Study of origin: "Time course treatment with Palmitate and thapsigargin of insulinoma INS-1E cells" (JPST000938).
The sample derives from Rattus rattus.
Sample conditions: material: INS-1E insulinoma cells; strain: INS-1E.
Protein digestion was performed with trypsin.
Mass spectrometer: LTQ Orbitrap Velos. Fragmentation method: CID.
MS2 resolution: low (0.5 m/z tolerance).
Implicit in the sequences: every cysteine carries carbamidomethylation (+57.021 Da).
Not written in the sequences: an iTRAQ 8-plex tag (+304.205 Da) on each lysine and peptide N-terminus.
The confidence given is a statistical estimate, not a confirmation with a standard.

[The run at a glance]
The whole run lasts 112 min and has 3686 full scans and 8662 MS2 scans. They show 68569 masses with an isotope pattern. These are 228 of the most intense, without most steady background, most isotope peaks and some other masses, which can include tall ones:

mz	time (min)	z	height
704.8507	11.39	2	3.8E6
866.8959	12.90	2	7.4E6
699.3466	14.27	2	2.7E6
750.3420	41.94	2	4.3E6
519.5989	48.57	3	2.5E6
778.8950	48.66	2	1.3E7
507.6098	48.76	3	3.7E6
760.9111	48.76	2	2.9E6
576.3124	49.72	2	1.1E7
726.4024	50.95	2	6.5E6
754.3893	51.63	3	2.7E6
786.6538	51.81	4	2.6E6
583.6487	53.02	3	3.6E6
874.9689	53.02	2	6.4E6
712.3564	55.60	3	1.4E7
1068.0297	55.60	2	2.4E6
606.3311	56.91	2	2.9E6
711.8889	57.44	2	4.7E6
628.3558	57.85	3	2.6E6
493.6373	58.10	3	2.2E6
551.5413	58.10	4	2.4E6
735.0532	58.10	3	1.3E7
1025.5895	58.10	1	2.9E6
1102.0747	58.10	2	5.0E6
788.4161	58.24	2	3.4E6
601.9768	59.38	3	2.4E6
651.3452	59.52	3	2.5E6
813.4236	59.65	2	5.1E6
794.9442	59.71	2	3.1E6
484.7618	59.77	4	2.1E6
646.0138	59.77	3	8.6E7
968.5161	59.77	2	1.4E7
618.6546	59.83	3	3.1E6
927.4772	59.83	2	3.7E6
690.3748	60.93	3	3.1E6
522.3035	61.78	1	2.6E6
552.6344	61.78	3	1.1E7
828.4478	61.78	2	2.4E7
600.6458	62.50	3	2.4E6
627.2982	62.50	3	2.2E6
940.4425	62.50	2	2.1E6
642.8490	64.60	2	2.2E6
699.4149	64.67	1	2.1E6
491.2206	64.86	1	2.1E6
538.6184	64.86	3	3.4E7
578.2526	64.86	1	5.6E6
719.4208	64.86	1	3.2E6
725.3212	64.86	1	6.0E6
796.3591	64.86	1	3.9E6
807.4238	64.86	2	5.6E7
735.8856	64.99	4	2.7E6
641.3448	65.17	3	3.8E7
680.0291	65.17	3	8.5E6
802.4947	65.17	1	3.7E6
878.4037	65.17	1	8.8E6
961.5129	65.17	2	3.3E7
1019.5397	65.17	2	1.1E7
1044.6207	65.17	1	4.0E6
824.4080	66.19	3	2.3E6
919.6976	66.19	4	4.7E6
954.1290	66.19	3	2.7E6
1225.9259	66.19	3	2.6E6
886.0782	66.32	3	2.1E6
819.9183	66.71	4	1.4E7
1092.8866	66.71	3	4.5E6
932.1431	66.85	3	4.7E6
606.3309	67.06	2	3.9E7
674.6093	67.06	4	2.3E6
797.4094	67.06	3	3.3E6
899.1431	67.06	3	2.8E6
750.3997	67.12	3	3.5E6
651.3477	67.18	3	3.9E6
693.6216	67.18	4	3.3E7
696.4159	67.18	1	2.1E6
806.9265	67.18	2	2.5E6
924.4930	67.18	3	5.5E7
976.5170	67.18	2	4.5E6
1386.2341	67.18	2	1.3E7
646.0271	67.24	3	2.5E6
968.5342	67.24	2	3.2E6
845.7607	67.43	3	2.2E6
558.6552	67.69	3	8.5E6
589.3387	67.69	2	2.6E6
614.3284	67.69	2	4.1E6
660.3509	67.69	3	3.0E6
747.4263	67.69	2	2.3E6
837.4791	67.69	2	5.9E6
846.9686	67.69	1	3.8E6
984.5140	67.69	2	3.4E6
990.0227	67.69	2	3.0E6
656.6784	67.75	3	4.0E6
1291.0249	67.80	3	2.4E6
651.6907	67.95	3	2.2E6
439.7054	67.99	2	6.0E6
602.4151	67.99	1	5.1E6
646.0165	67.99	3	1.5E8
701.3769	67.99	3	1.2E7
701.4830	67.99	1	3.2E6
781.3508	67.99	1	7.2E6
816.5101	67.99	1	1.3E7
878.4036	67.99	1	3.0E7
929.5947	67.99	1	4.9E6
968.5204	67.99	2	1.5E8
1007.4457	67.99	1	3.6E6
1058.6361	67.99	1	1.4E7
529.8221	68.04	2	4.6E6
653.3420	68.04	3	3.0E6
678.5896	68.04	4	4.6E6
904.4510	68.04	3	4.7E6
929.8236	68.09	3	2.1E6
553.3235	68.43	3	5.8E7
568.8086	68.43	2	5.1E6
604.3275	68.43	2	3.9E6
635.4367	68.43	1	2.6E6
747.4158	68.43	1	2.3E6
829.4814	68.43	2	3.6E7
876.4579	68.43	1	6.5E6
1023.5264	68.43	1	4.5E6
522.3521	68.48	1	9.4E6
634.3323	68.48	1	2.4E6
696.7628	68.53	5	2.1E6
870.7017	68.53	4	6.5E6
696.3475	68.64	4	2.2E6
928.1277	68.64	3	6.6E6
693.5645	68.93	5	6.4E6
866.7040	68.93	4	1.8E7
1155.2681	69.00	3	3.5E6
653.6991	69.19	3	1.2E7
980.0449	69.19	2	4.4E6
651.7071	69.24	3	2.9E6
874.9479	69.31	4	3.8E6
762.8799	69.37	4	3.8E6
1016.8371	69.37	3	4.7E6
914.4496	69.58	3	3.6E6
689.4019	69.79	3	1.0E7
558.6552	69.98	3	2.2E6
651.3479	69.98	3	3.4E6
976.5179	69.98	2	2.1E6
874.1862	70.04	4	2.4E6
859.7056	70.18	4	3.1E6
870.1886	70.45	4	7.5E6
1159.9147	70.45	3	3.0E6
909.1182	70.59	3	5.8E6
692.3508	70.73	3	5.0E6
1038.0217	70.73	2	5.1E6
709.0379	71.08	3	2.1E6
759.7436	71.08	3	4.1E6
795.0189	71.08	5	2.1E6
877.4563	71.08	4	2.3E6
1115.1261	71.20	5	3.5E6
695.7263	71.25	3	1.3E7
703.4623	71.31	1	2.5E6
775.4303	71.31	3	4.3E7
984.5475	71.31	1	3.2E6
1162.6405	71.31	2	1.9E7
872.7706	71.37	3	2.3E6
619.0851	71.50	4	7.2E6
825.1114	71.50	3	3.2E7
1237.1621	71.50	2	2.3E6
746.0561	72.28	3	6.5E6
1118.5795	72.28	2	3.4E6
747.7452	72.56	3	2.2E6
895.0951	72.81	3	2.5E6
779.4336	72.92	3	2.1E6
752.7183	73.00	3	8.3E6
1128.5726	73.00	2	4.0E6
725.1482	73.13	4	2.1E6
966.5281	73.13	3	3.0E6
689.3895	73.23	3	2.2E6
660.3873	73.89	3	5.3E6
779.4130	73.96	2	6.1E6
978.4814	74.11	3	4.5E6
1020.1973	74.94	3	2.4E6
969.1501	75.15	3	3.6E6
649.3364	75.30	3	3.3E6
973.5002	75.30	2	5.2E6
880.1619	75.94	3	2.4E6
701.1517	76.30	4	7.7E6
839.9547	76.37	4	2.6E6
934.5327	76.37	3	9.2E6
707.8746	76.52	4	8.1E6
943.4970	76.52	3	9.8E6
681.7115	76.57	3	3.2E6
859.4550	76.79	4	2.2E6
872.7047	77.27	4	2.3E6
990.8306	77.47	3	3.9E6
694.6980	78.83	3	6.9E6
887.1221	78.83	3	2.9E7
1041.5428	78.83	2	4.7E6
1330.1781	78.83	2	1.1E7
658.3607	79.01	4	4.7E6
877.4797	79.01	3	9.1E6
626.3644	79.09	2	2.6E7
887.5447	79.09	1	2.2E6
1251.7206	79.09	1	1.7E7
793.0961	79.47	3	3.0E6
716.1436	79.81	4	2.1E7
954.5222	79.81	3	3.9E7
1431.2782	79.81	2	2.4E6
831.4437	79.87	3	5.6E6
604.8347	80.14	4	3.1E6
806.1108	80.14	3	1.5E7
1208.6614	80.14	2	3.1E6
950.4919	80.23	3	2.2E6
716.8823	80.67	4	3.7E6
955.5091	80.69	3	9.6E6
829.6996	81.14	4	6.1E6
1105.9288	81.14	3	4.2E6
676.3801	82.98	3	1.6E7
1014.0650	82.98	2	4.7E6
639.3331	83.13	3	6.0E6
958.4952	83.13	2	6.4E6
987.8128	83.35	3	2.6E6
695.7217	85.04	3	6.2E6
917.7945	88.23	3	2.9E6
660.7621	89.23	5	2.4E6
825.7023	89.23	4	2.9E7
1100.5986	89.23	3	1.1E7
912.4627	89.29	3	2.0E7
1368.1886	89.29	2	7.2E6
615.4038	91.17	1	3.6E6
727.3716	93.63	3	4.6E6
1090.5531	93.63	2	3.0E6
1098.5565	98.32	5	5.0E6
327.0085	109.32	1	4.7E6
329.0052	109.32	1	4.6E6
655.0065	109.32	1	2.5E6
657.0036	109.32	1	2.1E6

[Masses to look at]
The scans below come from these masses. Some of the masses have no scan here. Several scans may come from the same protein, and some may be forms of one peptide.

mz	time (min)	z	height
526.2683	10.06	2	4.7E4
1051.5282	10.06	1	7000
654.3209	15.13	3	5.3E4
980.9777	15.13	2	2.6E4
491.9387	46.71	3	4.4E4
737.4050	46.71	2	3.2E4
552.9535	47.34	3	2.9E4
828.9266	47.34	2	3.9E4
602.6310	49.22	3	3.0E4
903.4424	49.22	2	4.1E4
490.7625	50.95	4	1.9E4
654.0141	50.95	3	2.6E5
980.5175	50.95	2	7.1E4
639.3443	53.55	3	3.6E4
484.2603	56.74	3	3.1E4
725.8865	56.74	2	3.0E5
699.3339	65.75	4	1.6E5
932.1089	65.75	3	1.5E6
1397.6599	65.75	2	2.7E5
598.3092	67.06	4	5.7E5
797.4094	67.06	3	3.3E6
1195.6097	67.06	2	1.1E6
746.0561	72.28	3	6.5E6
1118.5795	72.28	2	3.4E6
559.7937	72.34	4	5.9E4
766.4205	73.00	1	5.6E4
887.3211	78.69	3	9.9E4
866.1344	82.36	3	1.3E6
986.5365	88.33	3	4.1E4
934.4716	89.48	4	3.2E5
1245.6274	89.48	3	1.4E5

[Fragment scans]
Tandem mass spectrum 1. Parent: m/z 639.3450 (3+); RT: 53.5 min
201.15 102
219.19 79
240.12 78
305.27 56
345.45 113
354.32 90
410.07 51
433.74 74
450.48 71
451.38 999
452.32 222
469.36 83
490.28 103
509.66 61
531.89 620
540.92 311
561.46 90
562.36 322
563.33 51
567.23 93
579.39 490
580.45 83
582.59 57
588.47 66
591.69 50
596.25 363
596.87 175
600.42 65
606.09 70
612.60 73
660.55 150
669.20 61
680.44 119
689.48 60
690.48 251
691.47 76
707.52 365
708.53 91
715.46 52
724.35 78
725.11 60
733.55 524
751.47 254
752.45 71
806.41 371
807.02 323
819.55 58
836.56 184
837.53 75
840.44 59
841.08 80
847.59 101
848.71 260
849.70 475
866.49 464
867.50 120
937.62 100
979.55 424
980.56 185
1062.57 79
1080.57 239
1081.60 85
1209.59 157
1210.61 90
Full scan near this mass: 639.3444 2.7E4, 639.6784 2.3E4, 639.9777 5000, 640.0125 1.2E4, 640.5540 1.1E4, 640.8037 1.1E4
Ranked matches: {"M[+15.9949]DLADLTEQQK": 0.99}
Fragment assignments:
354.32  y3^2+
433.74  b5^2+
451.38  y1
469.36  y5^2+
490.28  b6^2+
531.89  b7-18^2+
540.92  b7^2+
561.46  y2-18
567.23  b2
579.39  y2
580.45  y2 isotope
660.55  b9-18^2+
680.44  b3
689.48  y3-18
690.48  y3-17
691.47  y3-17 isotope
707.52  y3
708.53  y3 isotope
751.47  b4
752.45  b4 isotope
819.55  y4-17
836.56  y4
837.53  y4 isotope
866.49  b5
867.50  b5 isotope
937.62  y5
979.55  b6
980.56  b6 isotope
1062.57  b7-18
1080.57  b7
1081.60  b7 isotope
1209.59  b8
1210.61  b8 isotope

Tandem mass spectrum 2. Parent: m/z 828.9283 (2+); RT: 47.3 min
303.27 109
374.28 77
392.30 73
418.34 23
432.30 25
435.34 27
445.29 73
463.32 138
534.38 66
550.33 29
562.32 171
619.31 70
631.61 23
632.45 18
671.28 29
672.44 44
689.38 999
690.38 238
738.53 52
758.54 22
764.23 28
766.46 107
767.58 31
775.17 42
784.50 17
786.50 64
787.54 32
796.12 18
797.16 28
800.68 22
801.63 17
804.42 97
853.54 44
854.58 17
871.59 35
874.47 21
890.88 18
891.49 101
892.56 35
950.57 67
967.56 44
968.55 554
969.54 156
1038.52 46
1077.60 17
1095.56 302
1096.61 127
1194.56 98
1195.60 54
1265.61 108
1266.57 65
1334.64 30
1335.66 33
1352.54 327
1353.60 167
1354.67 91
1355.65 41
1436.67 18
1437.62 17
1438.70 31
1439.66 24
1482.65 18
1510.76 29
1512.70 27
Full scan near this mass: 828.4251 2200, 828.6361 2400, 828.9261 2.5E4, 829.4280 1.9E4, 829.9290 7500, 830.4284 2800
Ranked matches: {"SAVGFSN[+0.9840]GSLEQR": 0.99}
Fragment assignments:
303.27  y2
392.30  b1
432.30  y3
435.34  a2
445.29  b2-18
463.32  b2
534.38  a3
562.32  b3
619.31  b4
671.28  y6-18
672.44  y6-17
689.38  y6
690.38  y6 isotope
738.53  a5
766.46  b5
767.58  b5 isotope
786.50  y7-18
787.54  y7-18 isotope
804.42  y7
853.54  b6
854.58  b6 isotope
874.47  y8-17
891.49  y8
892.56  y8 isotope
950.57  b7-18
968.55  b7
969.54  b7 isotope
1038.52  y9
1077.60  y10-18
1095.56  y10
1096.61  y10 isotope
1194.56  y11
1195.60  y11 isotope
1265.61  y12
1266.57  y12 isotope

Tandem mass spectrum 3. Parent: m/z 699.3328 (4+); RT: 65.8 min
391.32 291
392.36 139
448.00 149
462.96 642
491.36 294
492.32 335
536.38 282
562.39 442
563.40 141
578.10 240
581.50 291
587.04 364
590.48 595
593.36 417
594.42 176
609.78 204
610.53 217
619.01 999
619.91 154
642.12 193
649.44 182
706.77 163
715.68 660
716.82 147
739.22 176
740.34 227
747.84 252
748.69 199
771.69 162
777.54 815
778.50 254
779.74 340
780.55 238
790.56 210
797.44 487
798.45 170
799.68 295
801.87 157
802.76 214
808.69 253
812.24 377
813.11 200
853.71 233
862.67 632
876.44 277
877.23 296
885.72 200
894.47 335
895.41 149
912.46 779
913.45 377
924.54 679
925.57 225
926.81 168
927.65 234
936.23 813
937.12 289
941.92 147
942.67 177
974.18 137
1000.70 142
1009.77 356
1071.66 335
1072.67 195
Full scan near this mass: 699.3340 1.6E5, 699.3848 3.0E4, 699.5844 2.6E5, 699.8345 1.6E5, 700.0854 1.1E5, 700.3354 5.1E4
Ranked matches: {"SVASQFFTQEEGPGIDGM[+15.9949]TTSER": 0.99}
Fragment assignments:
391.32  y3
491.36  b2
492.32  y4
562.39  b3
563.40  b3 isotope
590.48  y11^2+
593.36  y5
594.42  y5 isotope
619.01  y12^2+
649.44  b4
740.34  y6
747.84  y14^2+
777.54  b5
778.50  b5 isotope
797.44  y7
798.45  y7 isotope
808.69  b12^2+
812.24  y15^2+
862.67  y16^2+
885.72  b14^2+
912.46  y8
913.45  y8 isotope
924.54  b6
925.57  b6 isotope
936.23  y17^2+
1009.77  y18^2+
1071.66  b7
1072.67  b7 isotope

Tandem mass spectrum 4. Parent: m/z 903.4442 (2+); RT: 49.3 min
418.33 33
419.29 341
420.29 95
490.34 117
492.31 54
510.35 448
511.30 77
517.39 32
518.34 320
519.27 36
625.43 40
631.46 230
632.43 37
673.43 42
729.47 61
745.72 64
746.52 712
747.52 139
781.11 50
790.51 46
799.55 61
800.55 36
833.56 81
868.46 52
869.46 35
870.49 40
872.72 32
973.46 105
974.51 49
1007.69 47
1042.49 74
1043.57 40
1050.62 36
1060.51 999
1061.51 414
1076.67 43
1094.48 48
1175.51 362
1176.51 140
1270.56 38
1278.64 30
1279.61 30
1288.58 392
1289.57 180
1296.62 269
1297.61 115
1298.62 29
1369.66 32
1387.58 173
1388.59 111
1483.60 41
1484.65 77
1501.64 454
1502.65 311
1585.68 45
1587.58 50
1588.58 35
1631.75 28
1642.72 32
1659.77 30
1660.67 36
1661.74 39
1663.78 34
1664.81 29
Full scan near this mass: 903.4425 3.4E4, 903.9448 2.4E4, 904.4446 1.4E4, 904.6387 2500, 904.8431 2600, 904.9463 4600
Ranked matches: {"NVLDSSSSSDFTSR": 0.99}
Fragment assignments:
419.29  b1
420.29  b1 isotope
490.34  a2
492.31  y4-18
510.35  y4
511.30  y4 isotope
518.34  b2
519.27  b2 isotope
625.43  y5
631.46  b3
632.43  b3 isotope
729.47  b4-17
746.52  b4
747.52  b4 isotope
833.56  b5
868.46  y8-18
973.46  y9
974.51  y9 isotope
1007.69  b7
1042.49  y10-18
1043.57  y10-18 isotope
1060.51  y10
1061.51  y10 isotope
1076.67  b8-18
1094.48  b8
1175.51  y11
1176.51  y11 isotope
1270.56  y12-18
1278.64  b10-18
1279.61  b10-17
1288.58  y12
1289.57  y12 isotope
1296.62  b10
1297.61  b10 isotope
1369.66  y13-18
1387.58  y13
1388.59  y13 isotope
1631.75  b13

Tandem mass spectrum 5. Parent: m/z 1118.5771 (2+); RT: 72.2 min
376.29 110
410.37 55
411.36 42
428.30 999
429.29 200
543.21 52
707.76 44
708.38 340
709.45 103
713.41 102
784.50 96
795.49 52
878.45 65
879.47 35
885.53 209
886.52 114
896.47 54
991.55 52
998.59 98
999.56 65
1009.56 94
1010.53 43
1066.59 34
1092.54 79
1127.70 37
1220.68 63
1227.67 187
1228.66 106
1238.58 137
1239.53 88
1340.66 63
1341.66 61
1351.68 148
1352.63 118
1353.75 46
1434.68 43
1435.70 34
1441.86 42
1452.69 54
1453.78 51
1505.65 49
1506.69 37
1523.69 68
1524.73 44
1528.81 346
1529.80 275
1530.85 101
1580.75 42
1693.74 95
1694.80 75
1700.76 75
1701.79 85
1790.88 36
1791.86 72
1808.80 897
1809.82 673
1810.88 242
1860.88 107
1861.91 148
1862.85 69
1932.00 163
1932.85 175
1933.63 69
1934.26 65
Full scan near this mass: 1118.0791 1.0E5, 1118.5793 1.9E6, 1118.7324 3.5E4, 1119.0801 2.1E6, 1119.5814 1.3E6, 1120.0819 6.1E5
Ranked matches: {"ACGDSTLTQITAGLDPVGR": 0.99}
Fragment assignments:
376.29  b1
410.37  y4-18
428.30  y4
429.29  y4 isotope
543.21  y5
708.38  b4
709.45  b4 isotope
713.41  y7
784.50  y8
795.49  b5
878.45  b6-18
879.47  b6-18 isotope
885.53  y9
886.52  y9 isotope
896.47  b6
991.55  b7-18
998.59  y10
999.56  y10 isotope
1009.56  b7
1010.53  b7 isotope
1092.54  b8-18
1220.68  b9-18
1227.67  y12
1228.66  y12 isotope
1238.58  b9
1239.53  b9 isotope
1340.66  y13
1341.66  y13 isotope
1351.68  b10
1352.63  b10 isotope
1434.68  b11-18
1441.86  y14
1452.69  b11
1453.78  b11 isotope
1505.65  b12-18
1523.69  b12
1524.73  b12 isotope
1528.81  y15
1529.80  y15 isotope
1580.75  b13
1693.74  b14
1694.80  b14 isotope
1700.76  y17
1701.79  y17 isotope
1790.88  b15-18
1791.86  b15-17
1808.80  b15
1809.82  b15 isotope
1860.88  y18
1861.91  y18 isotope

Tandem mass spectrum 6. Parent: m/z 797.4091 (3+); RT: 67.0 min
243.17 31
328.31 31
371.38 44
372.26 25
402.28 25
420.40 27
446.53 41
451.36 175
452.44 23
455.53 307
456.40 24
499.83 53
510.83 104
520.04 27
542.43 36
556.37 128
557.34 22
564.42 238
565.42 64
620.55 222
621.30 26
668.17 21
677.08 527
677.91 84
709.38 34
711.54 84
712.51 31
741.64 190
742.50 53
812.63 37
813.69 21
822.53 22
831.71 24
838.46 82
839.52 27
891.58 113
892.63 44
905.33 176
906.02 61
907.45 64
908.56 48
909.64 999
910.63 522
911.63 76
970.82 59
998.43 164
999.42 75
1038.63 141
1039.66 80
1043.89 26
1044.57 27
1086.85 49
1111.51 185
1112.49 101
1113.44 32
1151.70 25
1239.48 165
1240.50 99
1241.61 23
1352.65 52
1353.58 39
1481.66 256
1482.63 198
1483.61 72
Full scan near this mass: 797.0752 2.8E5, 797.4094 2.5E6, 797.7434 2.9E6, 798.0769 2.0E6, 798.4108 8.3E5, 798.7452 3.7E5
Ranked matches: {"DCEECIQLEPTFIK": 0.99}
Fragment assignments:
420.40  b1
451.36  y1
452.44  y1 isotope
455.53  y5^2+
520.04  y6^2+
556.37  b6^2+
564.42  y2
565.42  y2 isotope
620.55  b7^2+
677.08  b8^2+
709.38  b3
711.54  y3
712.51  y3 isotope
741.64  b9^2+
812.63  y4
813.69  y4 isotope
838.46  b4
839.52  b4 isotope
891.58  y5-18
906.02  y12^2+
909.64  y5
910.63  y5 isotope
998.43  b5
999.42  b5 isotope
1038.63  y6
1039.66  y6 isotope
1111.51  b6
1112.49  b6 isotope
1151.70  y7
1239.48  b7
1240.50  b7 isotope
1352.65  b8
1353.58  b8 isotope
1481.66  b9
1482.63  b9 isotope

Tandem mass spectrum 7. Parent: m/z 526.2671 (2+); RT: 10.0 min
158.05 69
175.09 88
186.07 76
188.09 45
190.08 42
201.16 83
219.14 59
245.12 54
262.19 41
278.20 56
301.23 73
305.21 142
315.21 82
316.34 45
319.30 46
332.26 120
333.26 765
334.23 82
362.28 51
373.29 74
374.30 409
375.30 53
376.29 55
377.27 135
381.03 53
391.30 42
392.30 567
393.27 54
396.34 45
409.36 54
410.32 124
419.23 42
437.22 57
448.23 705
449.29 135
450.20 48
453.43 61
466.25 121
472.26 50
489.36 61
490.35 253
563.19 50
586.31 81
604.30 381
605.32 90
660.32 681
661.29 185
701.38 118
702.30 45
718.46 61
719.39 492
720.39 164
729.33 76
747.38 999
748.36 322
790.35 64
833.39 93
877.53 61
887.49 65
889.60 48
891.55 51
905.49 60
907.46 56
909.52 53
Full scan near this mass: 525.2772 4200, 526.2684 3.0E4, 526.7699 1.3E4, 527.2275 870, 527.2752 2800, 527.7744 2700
Ranked matches: {"SPDDASR": 0.99}
Fragment assignments:
158.05  y1-17
175.09  y1
245.12  y2-17
262.19  y2
315.21  y3-18
333.26  y3
392.30  b1
393.27  b1 isotope
448.23  y4
449.29  y4 isotope
489.36  b2
563.19  y5
586.31  b3-18
604.30  b3
605.32  b3 isotope
660.32  y6
661.29  y6 isotope
701.38  b4-18
702.30  b4-18 isotope
719.39  b4
720.39  b4 isotope
790.35  b5
877.53  b6

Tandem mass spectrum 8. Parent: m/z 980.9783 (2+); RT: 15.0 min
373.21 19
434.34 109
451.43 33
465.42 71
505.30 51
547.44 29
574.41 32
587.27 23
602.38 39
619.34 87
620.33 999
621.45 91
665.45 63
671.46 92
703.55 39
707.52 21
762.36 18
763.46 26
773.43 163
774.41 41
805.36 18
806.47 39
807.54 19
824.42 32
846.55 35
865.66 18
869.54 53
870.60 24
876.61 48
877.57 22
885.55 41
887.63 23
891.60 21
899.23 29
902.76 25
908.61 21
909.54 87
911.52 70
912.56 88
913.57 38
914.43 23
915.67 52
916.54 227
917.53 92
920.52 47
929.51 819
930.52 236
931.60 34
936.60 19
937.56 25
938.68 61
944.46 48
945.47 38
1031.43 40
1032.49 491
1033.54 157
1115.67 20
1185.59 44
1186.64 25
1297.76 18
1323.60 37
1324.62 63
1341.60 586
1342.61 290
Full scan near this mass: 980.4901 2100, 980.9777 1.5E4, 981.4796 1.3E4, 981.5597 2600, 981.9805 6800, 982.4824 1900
Ranked matches: {"EADPEADPEEATRAR": 0.99}
Fragment assignments:
434.34  b1
465.42  y8^2+
505.30  b2
574.41  y5
602.38  b3-18
620.33  b3
621.45  b3 isotope
671.46  y12^2+
846.55  b5
911.52  y8-18
929.51  y8
930.52  y8 isotope
1032.49  b7
1033.54  b7 isotope
1115.67  y10
1323.60  y12-18
1324.62  y12-17
1341.60  y12
1342.61  y12 isotope

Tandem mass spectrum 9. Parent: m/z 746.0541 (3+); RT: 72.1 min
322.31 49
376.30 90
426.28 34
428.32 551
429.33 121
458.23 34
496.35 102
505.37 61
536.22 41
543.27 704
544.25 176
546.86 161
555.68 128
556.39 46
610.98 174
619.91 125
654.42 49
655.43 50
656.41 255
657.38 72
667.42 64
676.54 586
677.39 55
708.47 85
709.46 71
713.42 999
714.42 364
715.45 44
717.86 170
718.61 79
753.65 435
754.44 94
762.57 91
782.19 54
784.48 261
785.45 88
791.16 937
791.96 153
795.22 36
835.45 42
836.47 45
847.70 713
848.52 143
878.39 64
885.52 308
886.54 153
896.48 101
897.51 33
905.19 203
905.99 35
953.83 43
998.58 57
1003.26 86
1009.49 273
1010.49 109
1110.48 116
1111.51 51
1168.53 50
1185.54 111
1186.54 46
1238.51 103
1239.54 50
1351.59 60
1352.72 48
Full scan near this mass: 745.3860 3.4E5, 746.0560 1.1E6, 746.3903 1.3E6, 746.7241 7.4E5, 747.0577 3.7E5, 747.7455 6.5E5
The same neutral mass as scan 5, at another charge and at about the same time. Shared peaks include that scan's b9, b10, y4, y5, y7, y8, y9 and y10.
Ranked matches: {"ACGDSTLTQITAGLDPVGR": 0.99}
Fragment assignments:
376.30  b1
428.32  y4
429.33  y4 isotope
536.22  b2
543.27  y5
544.25  y5 isotope
610.98  b9-18^2+
619.91  b9^2+
656.41  y6
657.38  y6 isotope
667.42  b10-18^2+
676.54  b10^2+
708.47  b4
713.42  y7
714.42  y7 isotope
717.86  b11-18^2+
753.65  b12-18^2+
762.57  b12^2+
784.48  y8
785.45  y8 isotope
791.16  b13^2+
847.70  b14^2+
878.39  b6-18
885.52  y9
886.54  y9 isotope
896.48  b6
897.51  b6 isotope
905.19  b15^2+
998.58  y10
1003.26  b17^2+
1009.49  b7
1010.49  b7 isotope
1110.48  b8
1111.51  b8 isotope
1238.51  b9
1239.54  b9 isotope
1351.59  b10
1352.72  b10 isotope

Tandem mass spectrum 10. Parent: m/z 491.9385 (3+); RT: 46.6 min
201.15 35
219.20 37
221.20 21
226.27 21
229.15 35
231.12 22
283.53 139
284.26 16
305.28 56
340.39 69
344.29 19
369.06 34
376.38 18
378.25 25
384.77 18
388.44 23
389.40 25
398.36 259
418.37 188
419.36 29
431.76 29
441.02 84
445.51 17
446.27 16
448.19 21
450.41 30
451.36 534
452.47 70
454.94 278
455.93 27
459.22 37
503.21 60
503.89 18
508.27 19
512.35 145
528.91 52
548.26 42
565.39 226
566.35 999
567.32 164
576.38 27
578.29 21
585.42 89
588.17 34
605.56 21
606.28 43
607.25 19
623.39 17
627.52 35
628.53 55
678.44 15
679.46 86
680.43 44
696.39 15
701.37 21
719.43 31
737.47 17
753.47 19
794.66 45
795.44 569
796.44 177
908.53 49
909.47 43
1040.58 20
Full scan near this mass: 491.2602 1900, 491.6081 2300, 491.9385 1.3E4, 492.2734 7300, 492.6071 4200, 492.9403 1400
Ranked matches: {"LM[+15.9949]DDLDK": 0.85, "LM[+15.9949]DDIDK": 0.10}
Fragment assignments under the best match:
226.27  y1^2+
283.53  y2^2+ or b2^2+
340.39  y3^2+
418.37  b1
419.36  b1 isotope
451.36  y1
452.47  y1 isotope
454.94  b5^2+
512.35  b6^2+
528.91  y6^2+
565.39  b2
566.35  y2
567.32  y2 isotope
679.46  y3
795.44  b4
796.44  b4 isotope
908.53  b5

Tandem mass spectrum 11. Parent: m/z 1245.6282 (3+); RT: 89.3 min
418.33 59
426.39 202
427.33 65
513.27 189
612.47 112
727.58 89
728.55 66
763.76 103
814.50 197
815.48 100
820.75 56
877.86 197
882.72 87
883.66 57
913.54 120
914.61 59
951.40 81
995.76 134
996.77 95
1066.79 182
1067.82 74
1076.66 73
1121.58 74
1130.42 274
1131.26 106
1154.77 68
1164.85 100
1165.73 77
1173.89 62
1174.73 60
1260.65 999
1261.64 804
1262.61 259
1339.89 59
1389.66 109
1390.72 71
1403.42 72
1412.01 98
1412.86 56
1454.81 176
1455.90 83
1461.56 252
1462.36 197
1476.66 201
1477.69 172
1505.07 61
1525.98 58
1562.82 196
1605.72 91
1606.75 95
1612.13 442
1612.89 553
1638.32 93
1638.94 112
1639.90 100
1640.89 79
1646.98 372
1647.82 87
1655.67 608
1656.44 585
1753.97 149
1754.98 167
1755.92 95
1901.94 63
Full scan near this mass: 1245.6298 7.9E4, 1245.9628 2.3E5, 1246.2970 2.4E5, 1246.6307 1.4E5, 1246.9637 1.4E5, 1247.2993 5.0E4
Ranked matches: {"ILHTLLASGEDALDFTQESEPSYVSDVSPPGR": 0.99}
Fragment assignments:
418.33  b1
426.39  y4
427.33  y4 isotope
513.27  y5
612.47  y6
763.76  b12^2+
814.50  y8
815.48  y8 isotope
882.72  b5
883.66  b5 isotope
913.54  y9
914.61  y9 isotope
995.76  b6
996.77  b6 isotope
1066.79  b7
1067.82  b7 isotope
1076.66  y10
1130.42  b18^2+
1164.85  b19-18^2+
1173.89  b19^2+
1260.65  y12
1261.64  y12 isotope
1339.89  b10
1389.66  y13
1390.72  y13 isotope
1412.01  b23^2+
1454.81  b11
1455.90  b11 isotope
1461.56  b24^2+
1476.66  y14
1477.69  y14 isotope
1505.07  b25^2+
1525.98  b12
1605.72  y15
1606.75  y15 isotope
1612.13  b27^2+
1638.94  b13
1639.90  b13 isotope
1655.67  b28^2+
1753.97  b14
1754.98  b14 isotope

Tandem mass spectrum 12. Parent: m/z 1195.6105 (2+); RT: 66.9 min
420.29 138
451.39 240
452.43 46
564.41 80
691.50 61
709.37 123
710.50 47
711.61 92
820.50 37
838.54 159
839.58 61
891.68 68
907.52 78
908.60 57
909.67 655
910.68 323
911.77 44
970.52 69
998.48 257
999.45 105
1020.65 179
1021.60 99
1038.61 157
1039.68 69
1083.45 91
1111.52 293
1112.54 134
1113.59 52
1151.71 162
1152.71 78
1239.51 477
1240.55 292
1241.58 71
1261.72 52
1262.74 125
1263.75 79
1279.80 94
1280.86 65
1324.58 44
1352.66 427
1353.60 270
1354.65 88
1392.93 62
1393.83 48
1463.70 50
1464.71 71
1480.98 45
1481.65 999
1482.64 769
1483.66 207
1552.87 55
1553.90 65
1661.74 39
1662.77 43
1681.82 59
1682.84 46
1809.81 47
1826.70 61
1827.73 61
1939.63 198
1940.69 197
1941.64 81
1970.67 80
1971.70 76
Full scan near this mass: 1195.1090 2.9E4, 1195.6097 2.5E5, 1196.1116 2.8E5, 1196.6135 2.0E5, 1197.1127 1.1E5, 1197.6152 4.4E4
Same neutral mass as scan 6, at another charge and at about the same time. Recurring here: that scan's b8, b9, y1, y2, y3, y5, y6 and y7.
Ranked matches: {"DCEECIQLEPTFIK": 0.99}
Fragment assignments:
420.29  b1
451.39  y1
452.43  y1 isotope
564.41  y2
709.37  b3
710.50  b3 isotope
711.61  y3
820.50  b4-18
838.54  b4
839.58  b4 isotope
891.68  y5-18
909.67  y5
910.68  y5 isotope
970.52  a5
998.48  b5
999.45  b5 isotope
1020.65  y6-18
1038.61  y6
1039.68  y6 isotope
1083.45  a6
1111.52  b6
1112.54  b6 isotope
1151.71  y7
1152.71  y7 isotope
1239.51  b7
1240.55  b7 isotope
1261.72  y8-18
1262.74  y8-17
1263.75  y8-17 isotope
1279.80  y8
1280.86  y8 isotope
1324.58  a8
1352.66  b8
1353.60  b8 isotope
1392.93  y9
1393.83  y9 isotope
1463.70  b9-18
1464.71  b9-17
1481.65  b9
1482.64  b9 isotope
1552.87  y10
1553.90  y10 isotope
1661.74  b11-18
1681.82  y11
1682.84  y11 isotope
1809.81  b12-17

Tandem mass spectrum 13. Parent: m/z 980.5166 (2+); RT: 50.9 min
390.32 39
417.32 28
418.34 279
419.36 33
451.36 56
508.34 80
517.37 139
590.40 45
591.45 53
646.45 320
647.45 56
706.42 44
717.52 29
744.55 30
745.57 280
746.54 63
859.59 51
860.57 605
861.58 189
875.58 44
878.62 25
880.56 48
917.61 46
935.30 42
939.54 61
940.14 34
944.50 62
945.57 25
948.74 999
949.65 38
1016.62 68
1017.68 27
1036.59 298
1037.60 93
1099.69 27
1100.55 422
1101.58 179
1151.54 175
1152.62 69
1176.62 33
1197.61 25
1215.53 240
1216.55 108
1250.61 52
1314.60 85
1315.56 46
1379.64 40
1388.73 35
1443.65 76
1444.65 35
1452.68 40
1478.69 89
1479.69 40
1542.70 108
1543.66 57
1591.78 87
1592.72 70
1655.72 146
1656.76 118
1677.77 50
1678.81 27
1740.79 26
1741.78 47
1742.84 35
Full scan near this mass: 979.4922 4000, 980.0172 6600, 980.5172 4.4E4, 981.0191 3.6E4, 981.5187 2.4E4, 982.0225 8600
Ranked matches: {"IVEVN[+0.9840]GVCM[+15.9949]EGK": 0.99}
Fragment assignments:
390.32  a1
418.34  b1
419.36  b1 isotope
451.36  y1
508.34  y2
517.37  b2
646.45  b3
647.45  b3 isotope
717.52  a4
745.57  b4
746.54  b4 isotope
860.57  b5
861.58  b5 isotope
917.61  b6
944.50  y5
945.57  y5 isotope
1016.62  b7
1017.68  b7 isotope
1100.55  y7
1101.58  y7 isotope
1176.62  b8
1197.61  y8-18
1215.53  y8
1216.55  y8 isotope
1314.60  y9
1315.56  y9 isotope
1443.65  y10
1444.65  y10 isotope
1452.68  b10
1542.70  y11
1543.66  y11 isotope

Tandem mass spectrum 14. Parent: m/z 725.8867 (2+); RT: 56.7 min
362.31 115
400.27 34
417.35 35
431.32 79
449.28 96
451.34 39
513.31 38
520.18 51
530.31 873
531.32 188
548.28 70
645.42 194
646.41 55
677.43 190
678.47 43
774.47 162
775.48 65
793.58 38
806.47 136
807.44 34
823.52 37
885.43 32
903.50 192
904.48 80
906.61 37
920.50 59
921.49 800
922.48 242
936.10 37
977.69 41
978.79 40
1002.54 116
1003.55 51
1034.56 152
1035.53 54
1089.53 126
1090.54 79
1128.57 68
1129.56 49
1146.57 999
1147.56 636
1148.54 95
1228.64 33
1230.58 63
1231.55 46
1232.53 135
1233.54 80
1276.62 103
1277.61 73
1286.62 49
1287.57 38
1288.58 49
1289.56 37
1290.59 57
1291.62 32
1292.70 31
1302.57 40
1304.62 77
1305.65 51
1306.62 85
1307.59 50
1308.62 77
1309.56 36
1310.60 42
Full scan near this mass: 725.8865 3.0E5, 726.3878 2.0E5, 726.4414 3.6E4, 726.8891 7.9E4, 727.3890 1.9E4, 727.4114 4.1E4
Ranked matches: {"GSVEEDILER": 0.99}
Fragment assignments:
362.31  b1
400.27  y3-17
417.35  y3
431.32  b2-18
449.28  b2
513.31  y4-17
530.31  y4 or b3-18
548.28  b3
645.42  y5
646.41  y5 isotope
677.43  b4
678.47  b4 isotope
774.47  y6
775.48  y6 isotope
806.47  b5
807.44  b5 isotope
885.43  y7-18
903.50  y7
904.48  y7 isotope
921.49  b6
922.48  b6 isotope
1002.54  y8
1003.55  y8 isotope
1034.56  b7
1035.53  b7 isotope
1089.53  y9
1090.54  y9 isotope
1276.62  b9
1277.61  b9 isotope

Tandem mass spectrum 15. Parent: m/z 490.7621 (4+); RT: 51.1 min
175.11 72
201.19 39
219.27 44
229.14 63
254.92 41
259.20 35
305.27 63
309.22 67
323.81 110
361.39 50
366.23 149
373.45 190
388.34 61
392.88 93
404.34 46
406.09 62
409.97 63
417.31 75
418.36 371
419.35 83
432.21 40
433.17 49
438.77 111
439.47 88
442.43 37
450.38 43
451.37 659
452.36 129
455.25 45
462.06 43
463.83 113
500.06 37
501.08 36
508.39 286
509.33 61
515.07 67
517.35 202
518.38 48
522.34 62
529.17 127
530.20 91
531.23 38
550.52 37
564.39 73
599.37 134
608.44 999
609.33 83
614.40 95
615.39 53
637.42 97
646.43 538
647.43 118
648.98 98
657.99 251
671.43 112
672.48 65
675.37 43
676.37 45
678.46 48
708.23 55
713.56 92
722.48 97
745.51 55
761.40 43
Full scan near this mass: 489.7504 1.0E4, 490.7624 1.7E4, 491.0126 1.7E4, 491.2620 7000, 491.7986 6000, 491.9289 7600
The same neutral mass as scan 13, at another charge and at about the same time. Recurring here: that scan's b1, b2, b3, b4, y1 and y2.
Ranked matches: {"IVEVN[+0.9840]GVCM[+15.9949]EGK": 0.95}
Fragment assignments:
373.45  b4^2+
392.88  y4^2+
418.36  b1
419.35  b1 isotope
451.37  y1
452.36  y1 isotope
508.39  y2
509.33  y2 isotope
517.35  b2
518.38  b2 isotope
522.34  y6^2+
599.37  y8-18^2+
608.44  y8^2+
637.42  y3
646.43  b3
647.43  b3 isotope
648.98  y9-18^2+
657.99  y9^2+
713.56  y10-18^2+
722.48  y10^2+
745.51  b4

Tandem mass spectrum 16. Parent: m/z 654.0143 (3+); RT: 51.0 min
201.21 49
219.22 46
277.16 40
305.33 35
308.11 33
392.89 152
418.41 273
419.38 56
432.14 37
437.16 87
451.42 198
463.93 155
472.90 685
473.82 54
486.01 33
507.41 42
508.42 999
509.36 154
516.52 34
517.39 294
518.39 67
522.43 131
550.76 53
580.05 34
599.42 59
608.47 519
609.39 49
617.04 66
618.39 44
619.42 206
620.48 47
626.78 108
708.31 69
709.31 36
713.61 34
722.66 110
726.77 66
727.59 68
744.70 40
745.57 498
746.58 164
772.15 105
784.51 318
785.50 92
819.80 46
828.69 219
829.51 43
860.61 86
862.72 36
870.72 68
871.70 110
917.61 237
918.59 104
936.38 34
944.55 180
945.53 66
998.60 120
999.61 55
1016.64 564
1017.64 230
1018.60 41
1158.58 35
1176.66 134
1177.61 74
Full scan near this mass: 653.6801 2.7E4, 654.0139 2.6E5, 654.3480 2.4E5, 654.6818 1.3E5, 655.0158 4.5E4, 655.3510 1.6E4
Same neutral mass as scan 15, at another charge and at about the same time. Recurring here: that scan's b2, b4, y1, y2, y4^2+, y6^2+, y8^2+ and y10^2+.
Ranked matches: {"IVEVN[+0.9840]GVCM[+15.9949]EGK": 0.98}
Fragment assignments:
392.89  y4^2+
418.41  b1
419.38  b1 isotope
451.42  y1
472.90  y5^2+
508.42  y2
509.36  y2 isotope
517.39  b2
518.39  b2 isotope
522.43  y6^2+
550.76  y7^2+
580.05  b8-18^2+
599.42  y8-18^2+
608.47  y8^2+
618.39  a3
619.42  y3-18
722.66  y10^2+
727.59  b4-18
745.57  b4
746.58  b4 isotope
772.15  y11^2+
784.51  y4
785.50  y4 isotope
860.61  b5
917.61  b6
918.59  b6 isotope
944.55  y5
945.53  y5 isotope
998.60  b7-18
1016.64  b7
1017.64  b7 isotope
1176.66  b8
1177.61  b8 isotope

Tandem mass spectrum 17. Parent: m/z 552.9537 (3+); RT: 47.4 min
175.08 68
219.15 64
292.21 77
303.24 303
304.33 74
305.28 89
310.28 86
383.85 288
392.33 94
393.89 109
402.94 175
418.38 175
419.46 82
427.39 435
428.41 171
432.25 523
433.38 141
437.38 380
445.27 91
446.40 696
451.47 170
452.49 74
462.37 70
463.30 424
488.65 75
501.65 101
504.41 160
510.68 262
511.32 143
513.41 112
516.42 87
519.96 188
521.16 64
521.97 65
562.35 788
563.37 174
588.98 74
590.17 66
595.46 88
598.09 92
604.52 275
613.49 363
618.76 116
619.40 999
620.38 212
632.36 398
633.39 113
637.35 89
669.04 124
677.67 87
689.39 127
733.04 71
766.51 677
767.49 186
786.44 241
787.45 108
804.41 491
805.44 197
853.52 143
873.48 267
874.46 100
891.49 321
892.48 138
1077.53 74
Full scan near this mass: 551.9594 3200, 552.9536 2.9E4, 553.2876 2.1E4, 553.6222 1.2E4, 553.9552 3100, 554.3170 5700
The same neutral mass as scan 2, in a different charge state and at about the same time. Recurring here: that scan's b4, b5, b6, y2, y3, y6, y7 and y8.
Ranked matches: {"SAVGFSN[+0.9840]GSLEQR": 0.99}
Fragment assignments:
175.08  y1
303.24  y2
392.33  b1
393.89  y7-18^2+
402.94  y7^2+
418.38  b6-18^2+
427.39  b6^2+
432.25  y3
433.38  y3 isotope
437.38  y8-18^2+
445.27  b2-18
446.40  y8^2+
463.30  b2
504.41  b8-18^2+
513.41  b8^2+
519.96  y9^2+
562.35  b3
563.37  b3 isotope
588.98  y11-18^2+
598.09  y11^2+
604.52  b10-18^2+
613.49  b10^2+
619.40  b4
620.38  b4 isotope
632.36  y5
669.04  b11-18^2+
689.39  y6
733.04  b12-18^2+
766.51  b5
767.49  b5 isotope
786.44  y7-18
787.45  y7-18 isotope
804.41  y7
805.44  y7 isotope
853.52  b6
891.49  y8
892.48  y8 isotope
1077.53  y10-18

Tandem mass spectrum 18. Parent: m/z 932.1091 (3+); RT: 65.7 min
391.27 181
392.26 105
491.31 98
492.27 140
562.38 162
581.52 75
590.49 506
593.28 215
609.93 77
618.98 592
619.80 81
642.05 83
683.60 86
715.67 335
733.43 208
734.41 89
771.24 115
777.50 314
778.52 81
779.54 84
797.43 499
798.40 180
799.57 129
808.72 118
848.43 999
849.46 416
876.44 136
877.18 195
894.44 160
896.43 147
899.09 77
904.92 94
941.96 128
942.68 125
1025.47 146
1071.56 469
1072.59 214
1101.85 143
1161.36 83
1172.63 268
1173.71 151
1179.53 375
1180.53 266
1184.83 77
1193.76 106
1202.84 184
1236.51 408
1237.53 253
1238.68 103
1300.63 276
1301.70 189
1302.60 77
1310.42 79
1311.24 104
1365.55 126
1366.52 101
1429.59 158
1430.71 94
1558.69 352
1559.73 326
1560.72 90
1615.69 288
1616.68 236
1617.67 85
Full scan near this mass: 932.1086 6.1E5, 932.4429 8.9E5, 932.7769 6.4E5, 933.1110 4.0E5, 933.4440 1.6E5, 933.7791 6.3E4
The same neutral mass as scan 3, in a different charge state and at about the same time. Shared peaks include that scan's b7, b12^2+, y3, y4, y5, y7, y11^2+ and y12^2+.
Ranked matches: {"SVASQFFTQEEGPGIDGM[+15.9949]TTSER": 0.99}
Fragment assignments:
391.27  y3
491.31  b2
492.27  y4
562.38  b3
581.52  y11-18^2+
590.49  y11^2+
593.28  y5
609.93  y12-18^2+
618.98  y12^2+
683.60  y13^2+
777.50  b5
778.52  b5 isotope
797.43  y7
798.40  y7 isotope
808.72  b12^2+
876.44  b14-18^2+
894.44  y8-18
941.96  b15^2+
1025.47  y9
1071.56  b7
1072.59  b7 isotope
1101.85  b18^2+
1172.63  b8
1173.71  b8 isotope
1179.53  y11
1180.53  y11 isotope
1193.76  b20-18^2+ or y22-17^2+
1202.84  b20^2+
1236.51  y12
1237.53  y12 isotope
1300.63  b9
1301.70  b9 isotope
1310.42  b22^2+
1365.55  y13
1366.52  y13 isotope
1429.59  b10
1430.71  b10 isotope
1558.69  b11
1559.73  b11 isotope
1615.69  b12
1616.68  b12 isotope

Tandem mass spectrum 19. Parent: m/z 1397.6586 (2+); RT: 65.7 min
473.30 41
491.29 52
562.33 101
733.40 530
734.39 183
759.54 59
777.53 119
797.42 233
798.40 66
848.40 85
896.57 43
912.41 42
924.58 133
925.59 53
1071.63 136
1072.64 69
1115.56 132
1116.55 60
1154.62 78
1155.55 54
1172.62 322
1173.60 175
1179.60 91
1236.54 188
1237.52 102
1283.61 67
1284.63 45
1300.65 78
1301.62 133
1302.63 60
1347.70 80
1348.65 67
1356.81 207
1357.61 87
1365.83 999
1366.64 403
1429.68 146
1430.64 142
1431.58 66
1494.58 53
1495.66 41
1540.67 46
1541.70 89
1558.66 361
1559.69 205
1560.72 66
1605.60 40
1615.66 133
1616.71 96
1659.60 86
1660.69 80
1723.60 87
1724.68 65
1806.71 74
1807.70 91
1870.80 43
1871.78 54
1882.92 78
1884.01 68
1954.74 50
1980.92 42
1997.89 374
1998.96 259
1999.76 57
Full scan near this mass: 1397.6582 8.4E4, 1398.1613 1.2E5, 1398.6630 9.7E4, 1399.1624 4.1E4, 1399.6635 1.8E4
Same neutral mass as scan 3, at another charge and at about the same time. The peaks in common include that scan's b2, b3, b5, b6, b7, y7 and y8.
Ranked matches: {"SVASQFFTQEEGPGIDGM[+15.9949]TTSER": 0.99}
Fragment assignments:
473.30  b2-18
491.29  b2
562.33  b3
759.54  b5-18
777.53  b5
797.42  y7
798.40  y7 isotope
896.57  a6
912.41  y8
924.58  b6
925.59  b6 isotope
1071.63  b7
1072.64  b7 isotope
1154.62  b8-18
1172.62  b8
1173.60  b8 isotope
1179.60  y11
1236.54  y12
1237.52  y12 isotope
1283.61  b9-17
1284.63  b9-17 isotope
1300.65  b9
1347.70  y13-18
1365.83  y13
1366.64  y13 isotope
1429.68  b10
1430.64  b10 isotope
1494.58  y14
1495.66  y14 isotope
1540.67  b11-18
1541.70  b11-17
1558.66  b11
1559.69  b11 isotope
1605.60  y15-17
1615.66  b12
1616.71  b12 isotope
1723.60  y16
1724.68  y16 isotope
1870.80  y17
1871.78  y17 isotope
1882.92  b15
1884.01  b15 isotope
1980.92  b16-17
1997.89  b16
1998.96  b16 isotope

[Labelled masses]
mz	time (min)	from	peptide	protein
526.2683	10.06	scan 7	SPDDASR	Eno1
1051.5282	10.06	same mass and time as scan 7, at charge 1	SPDDASR	Eno1
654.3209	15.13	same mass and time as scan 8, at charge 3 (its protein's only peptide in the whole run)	EADPEADPEEATRAR	Aatf (rests on one peptide)
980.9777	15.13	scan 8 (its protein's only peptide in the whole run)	EADPEADPEEATRAR	Aatf (rests on one peptide)
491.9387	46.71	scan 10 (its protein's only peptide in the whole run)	LM[+15.9949]DDLDK	Camsap3 (rests on one peptide)
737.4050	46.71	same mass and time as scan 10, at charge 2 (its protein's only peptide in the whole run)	LM[+15.9949]DDLDK	Camsap3 (rests on one peptide)
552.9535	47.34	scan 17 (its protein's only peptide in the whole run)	SAVGFSN[+0.9840]GSLEQR	Gprc5b (rests on one peptide)
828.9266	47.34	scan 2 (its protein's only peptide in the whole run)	SAVGFSN[+0.9840]GSLEQR	Gprc5b (rests on one peptide)
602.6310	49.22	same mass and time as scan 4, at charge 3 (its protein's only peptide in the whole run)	NVLDSSSSSDFTSR	Camsap2 (rests on one peptide)
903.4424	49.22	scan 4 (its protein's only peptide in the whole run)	NVLDSSSSSDFTSR	Camsap2 (rests on one peptide)
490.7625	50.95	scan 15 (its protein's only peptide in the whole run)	IVEVN[+0.9840]GVCM[+15.9949]EGK	Nherf1 (rests on one peptide)
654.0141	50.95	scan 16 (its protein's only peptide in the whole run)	IVEVN[+0.9840]GVCM[+15.9949]EGK	Nherf1 (rests on one peptide)
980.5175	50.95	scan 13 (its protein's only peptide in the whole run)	IVEVN[+0.9840]GVCM[+15.9949]EGK	Nherf1 (rests on one peptide)
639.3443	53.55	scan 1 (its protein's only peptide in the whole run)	M[+15.9949]DLADLTEQQK	Mtg1 (rests on one peptide)
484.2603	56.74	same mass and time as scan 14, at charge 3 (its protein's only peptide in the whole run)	GSVEEDILER	Chd1 (rests on one peptide)
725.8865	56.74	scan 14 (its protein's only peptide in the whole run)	GSVEEDILER	Chd1 (rests on one peptide)
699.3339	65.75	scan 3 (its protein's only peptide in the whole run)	SVASQFFTQEEGPGIDGM[+15.9949]TTSER	Sympk (rests on one peptide)
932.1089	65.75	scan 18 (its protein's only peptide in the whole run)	SVASQFFTQEEGPGIDGM[+15.9949]TTSER	Sympk (rests on one peptide)
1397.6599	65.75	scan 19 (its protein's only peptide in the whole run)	SVASQFFTQEEGPGIDGM[+15.9949]TTSER	Sympk (rests on one peptide)
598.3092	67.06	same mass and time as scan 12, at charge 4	DCEECIQLEPTFIK	Stip1
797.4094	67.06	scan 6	DCEECIQLEPTFIK	Stip1
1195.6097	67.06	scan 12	DCEECIQLEPTFIK	Stip1
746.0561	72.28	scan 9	ACGDSTLTQITAGLDPVGR	Gnb2
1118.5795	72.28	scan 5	ACGDSTLTQITAGLDPVGR	Gnb2
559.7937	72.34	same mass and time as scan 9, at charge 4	ACGDSTLTQITAGLDPVGR	Gnb2
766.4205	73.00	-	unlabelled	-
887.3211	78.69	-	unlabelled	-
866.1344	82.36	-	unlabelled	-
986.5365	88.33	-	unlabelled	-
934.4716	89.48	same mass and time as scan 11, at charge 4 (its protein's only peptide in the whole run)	ILHTLLASGEDALDFTQESEPSYVSDVSPPGR	Nup93 (rests on one peptide)
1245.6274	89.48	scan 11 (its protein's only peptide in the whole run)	ILHTLLASGEDALDFTQESEPSYVSDVSPPGR	Nup93 (rests on one peptide)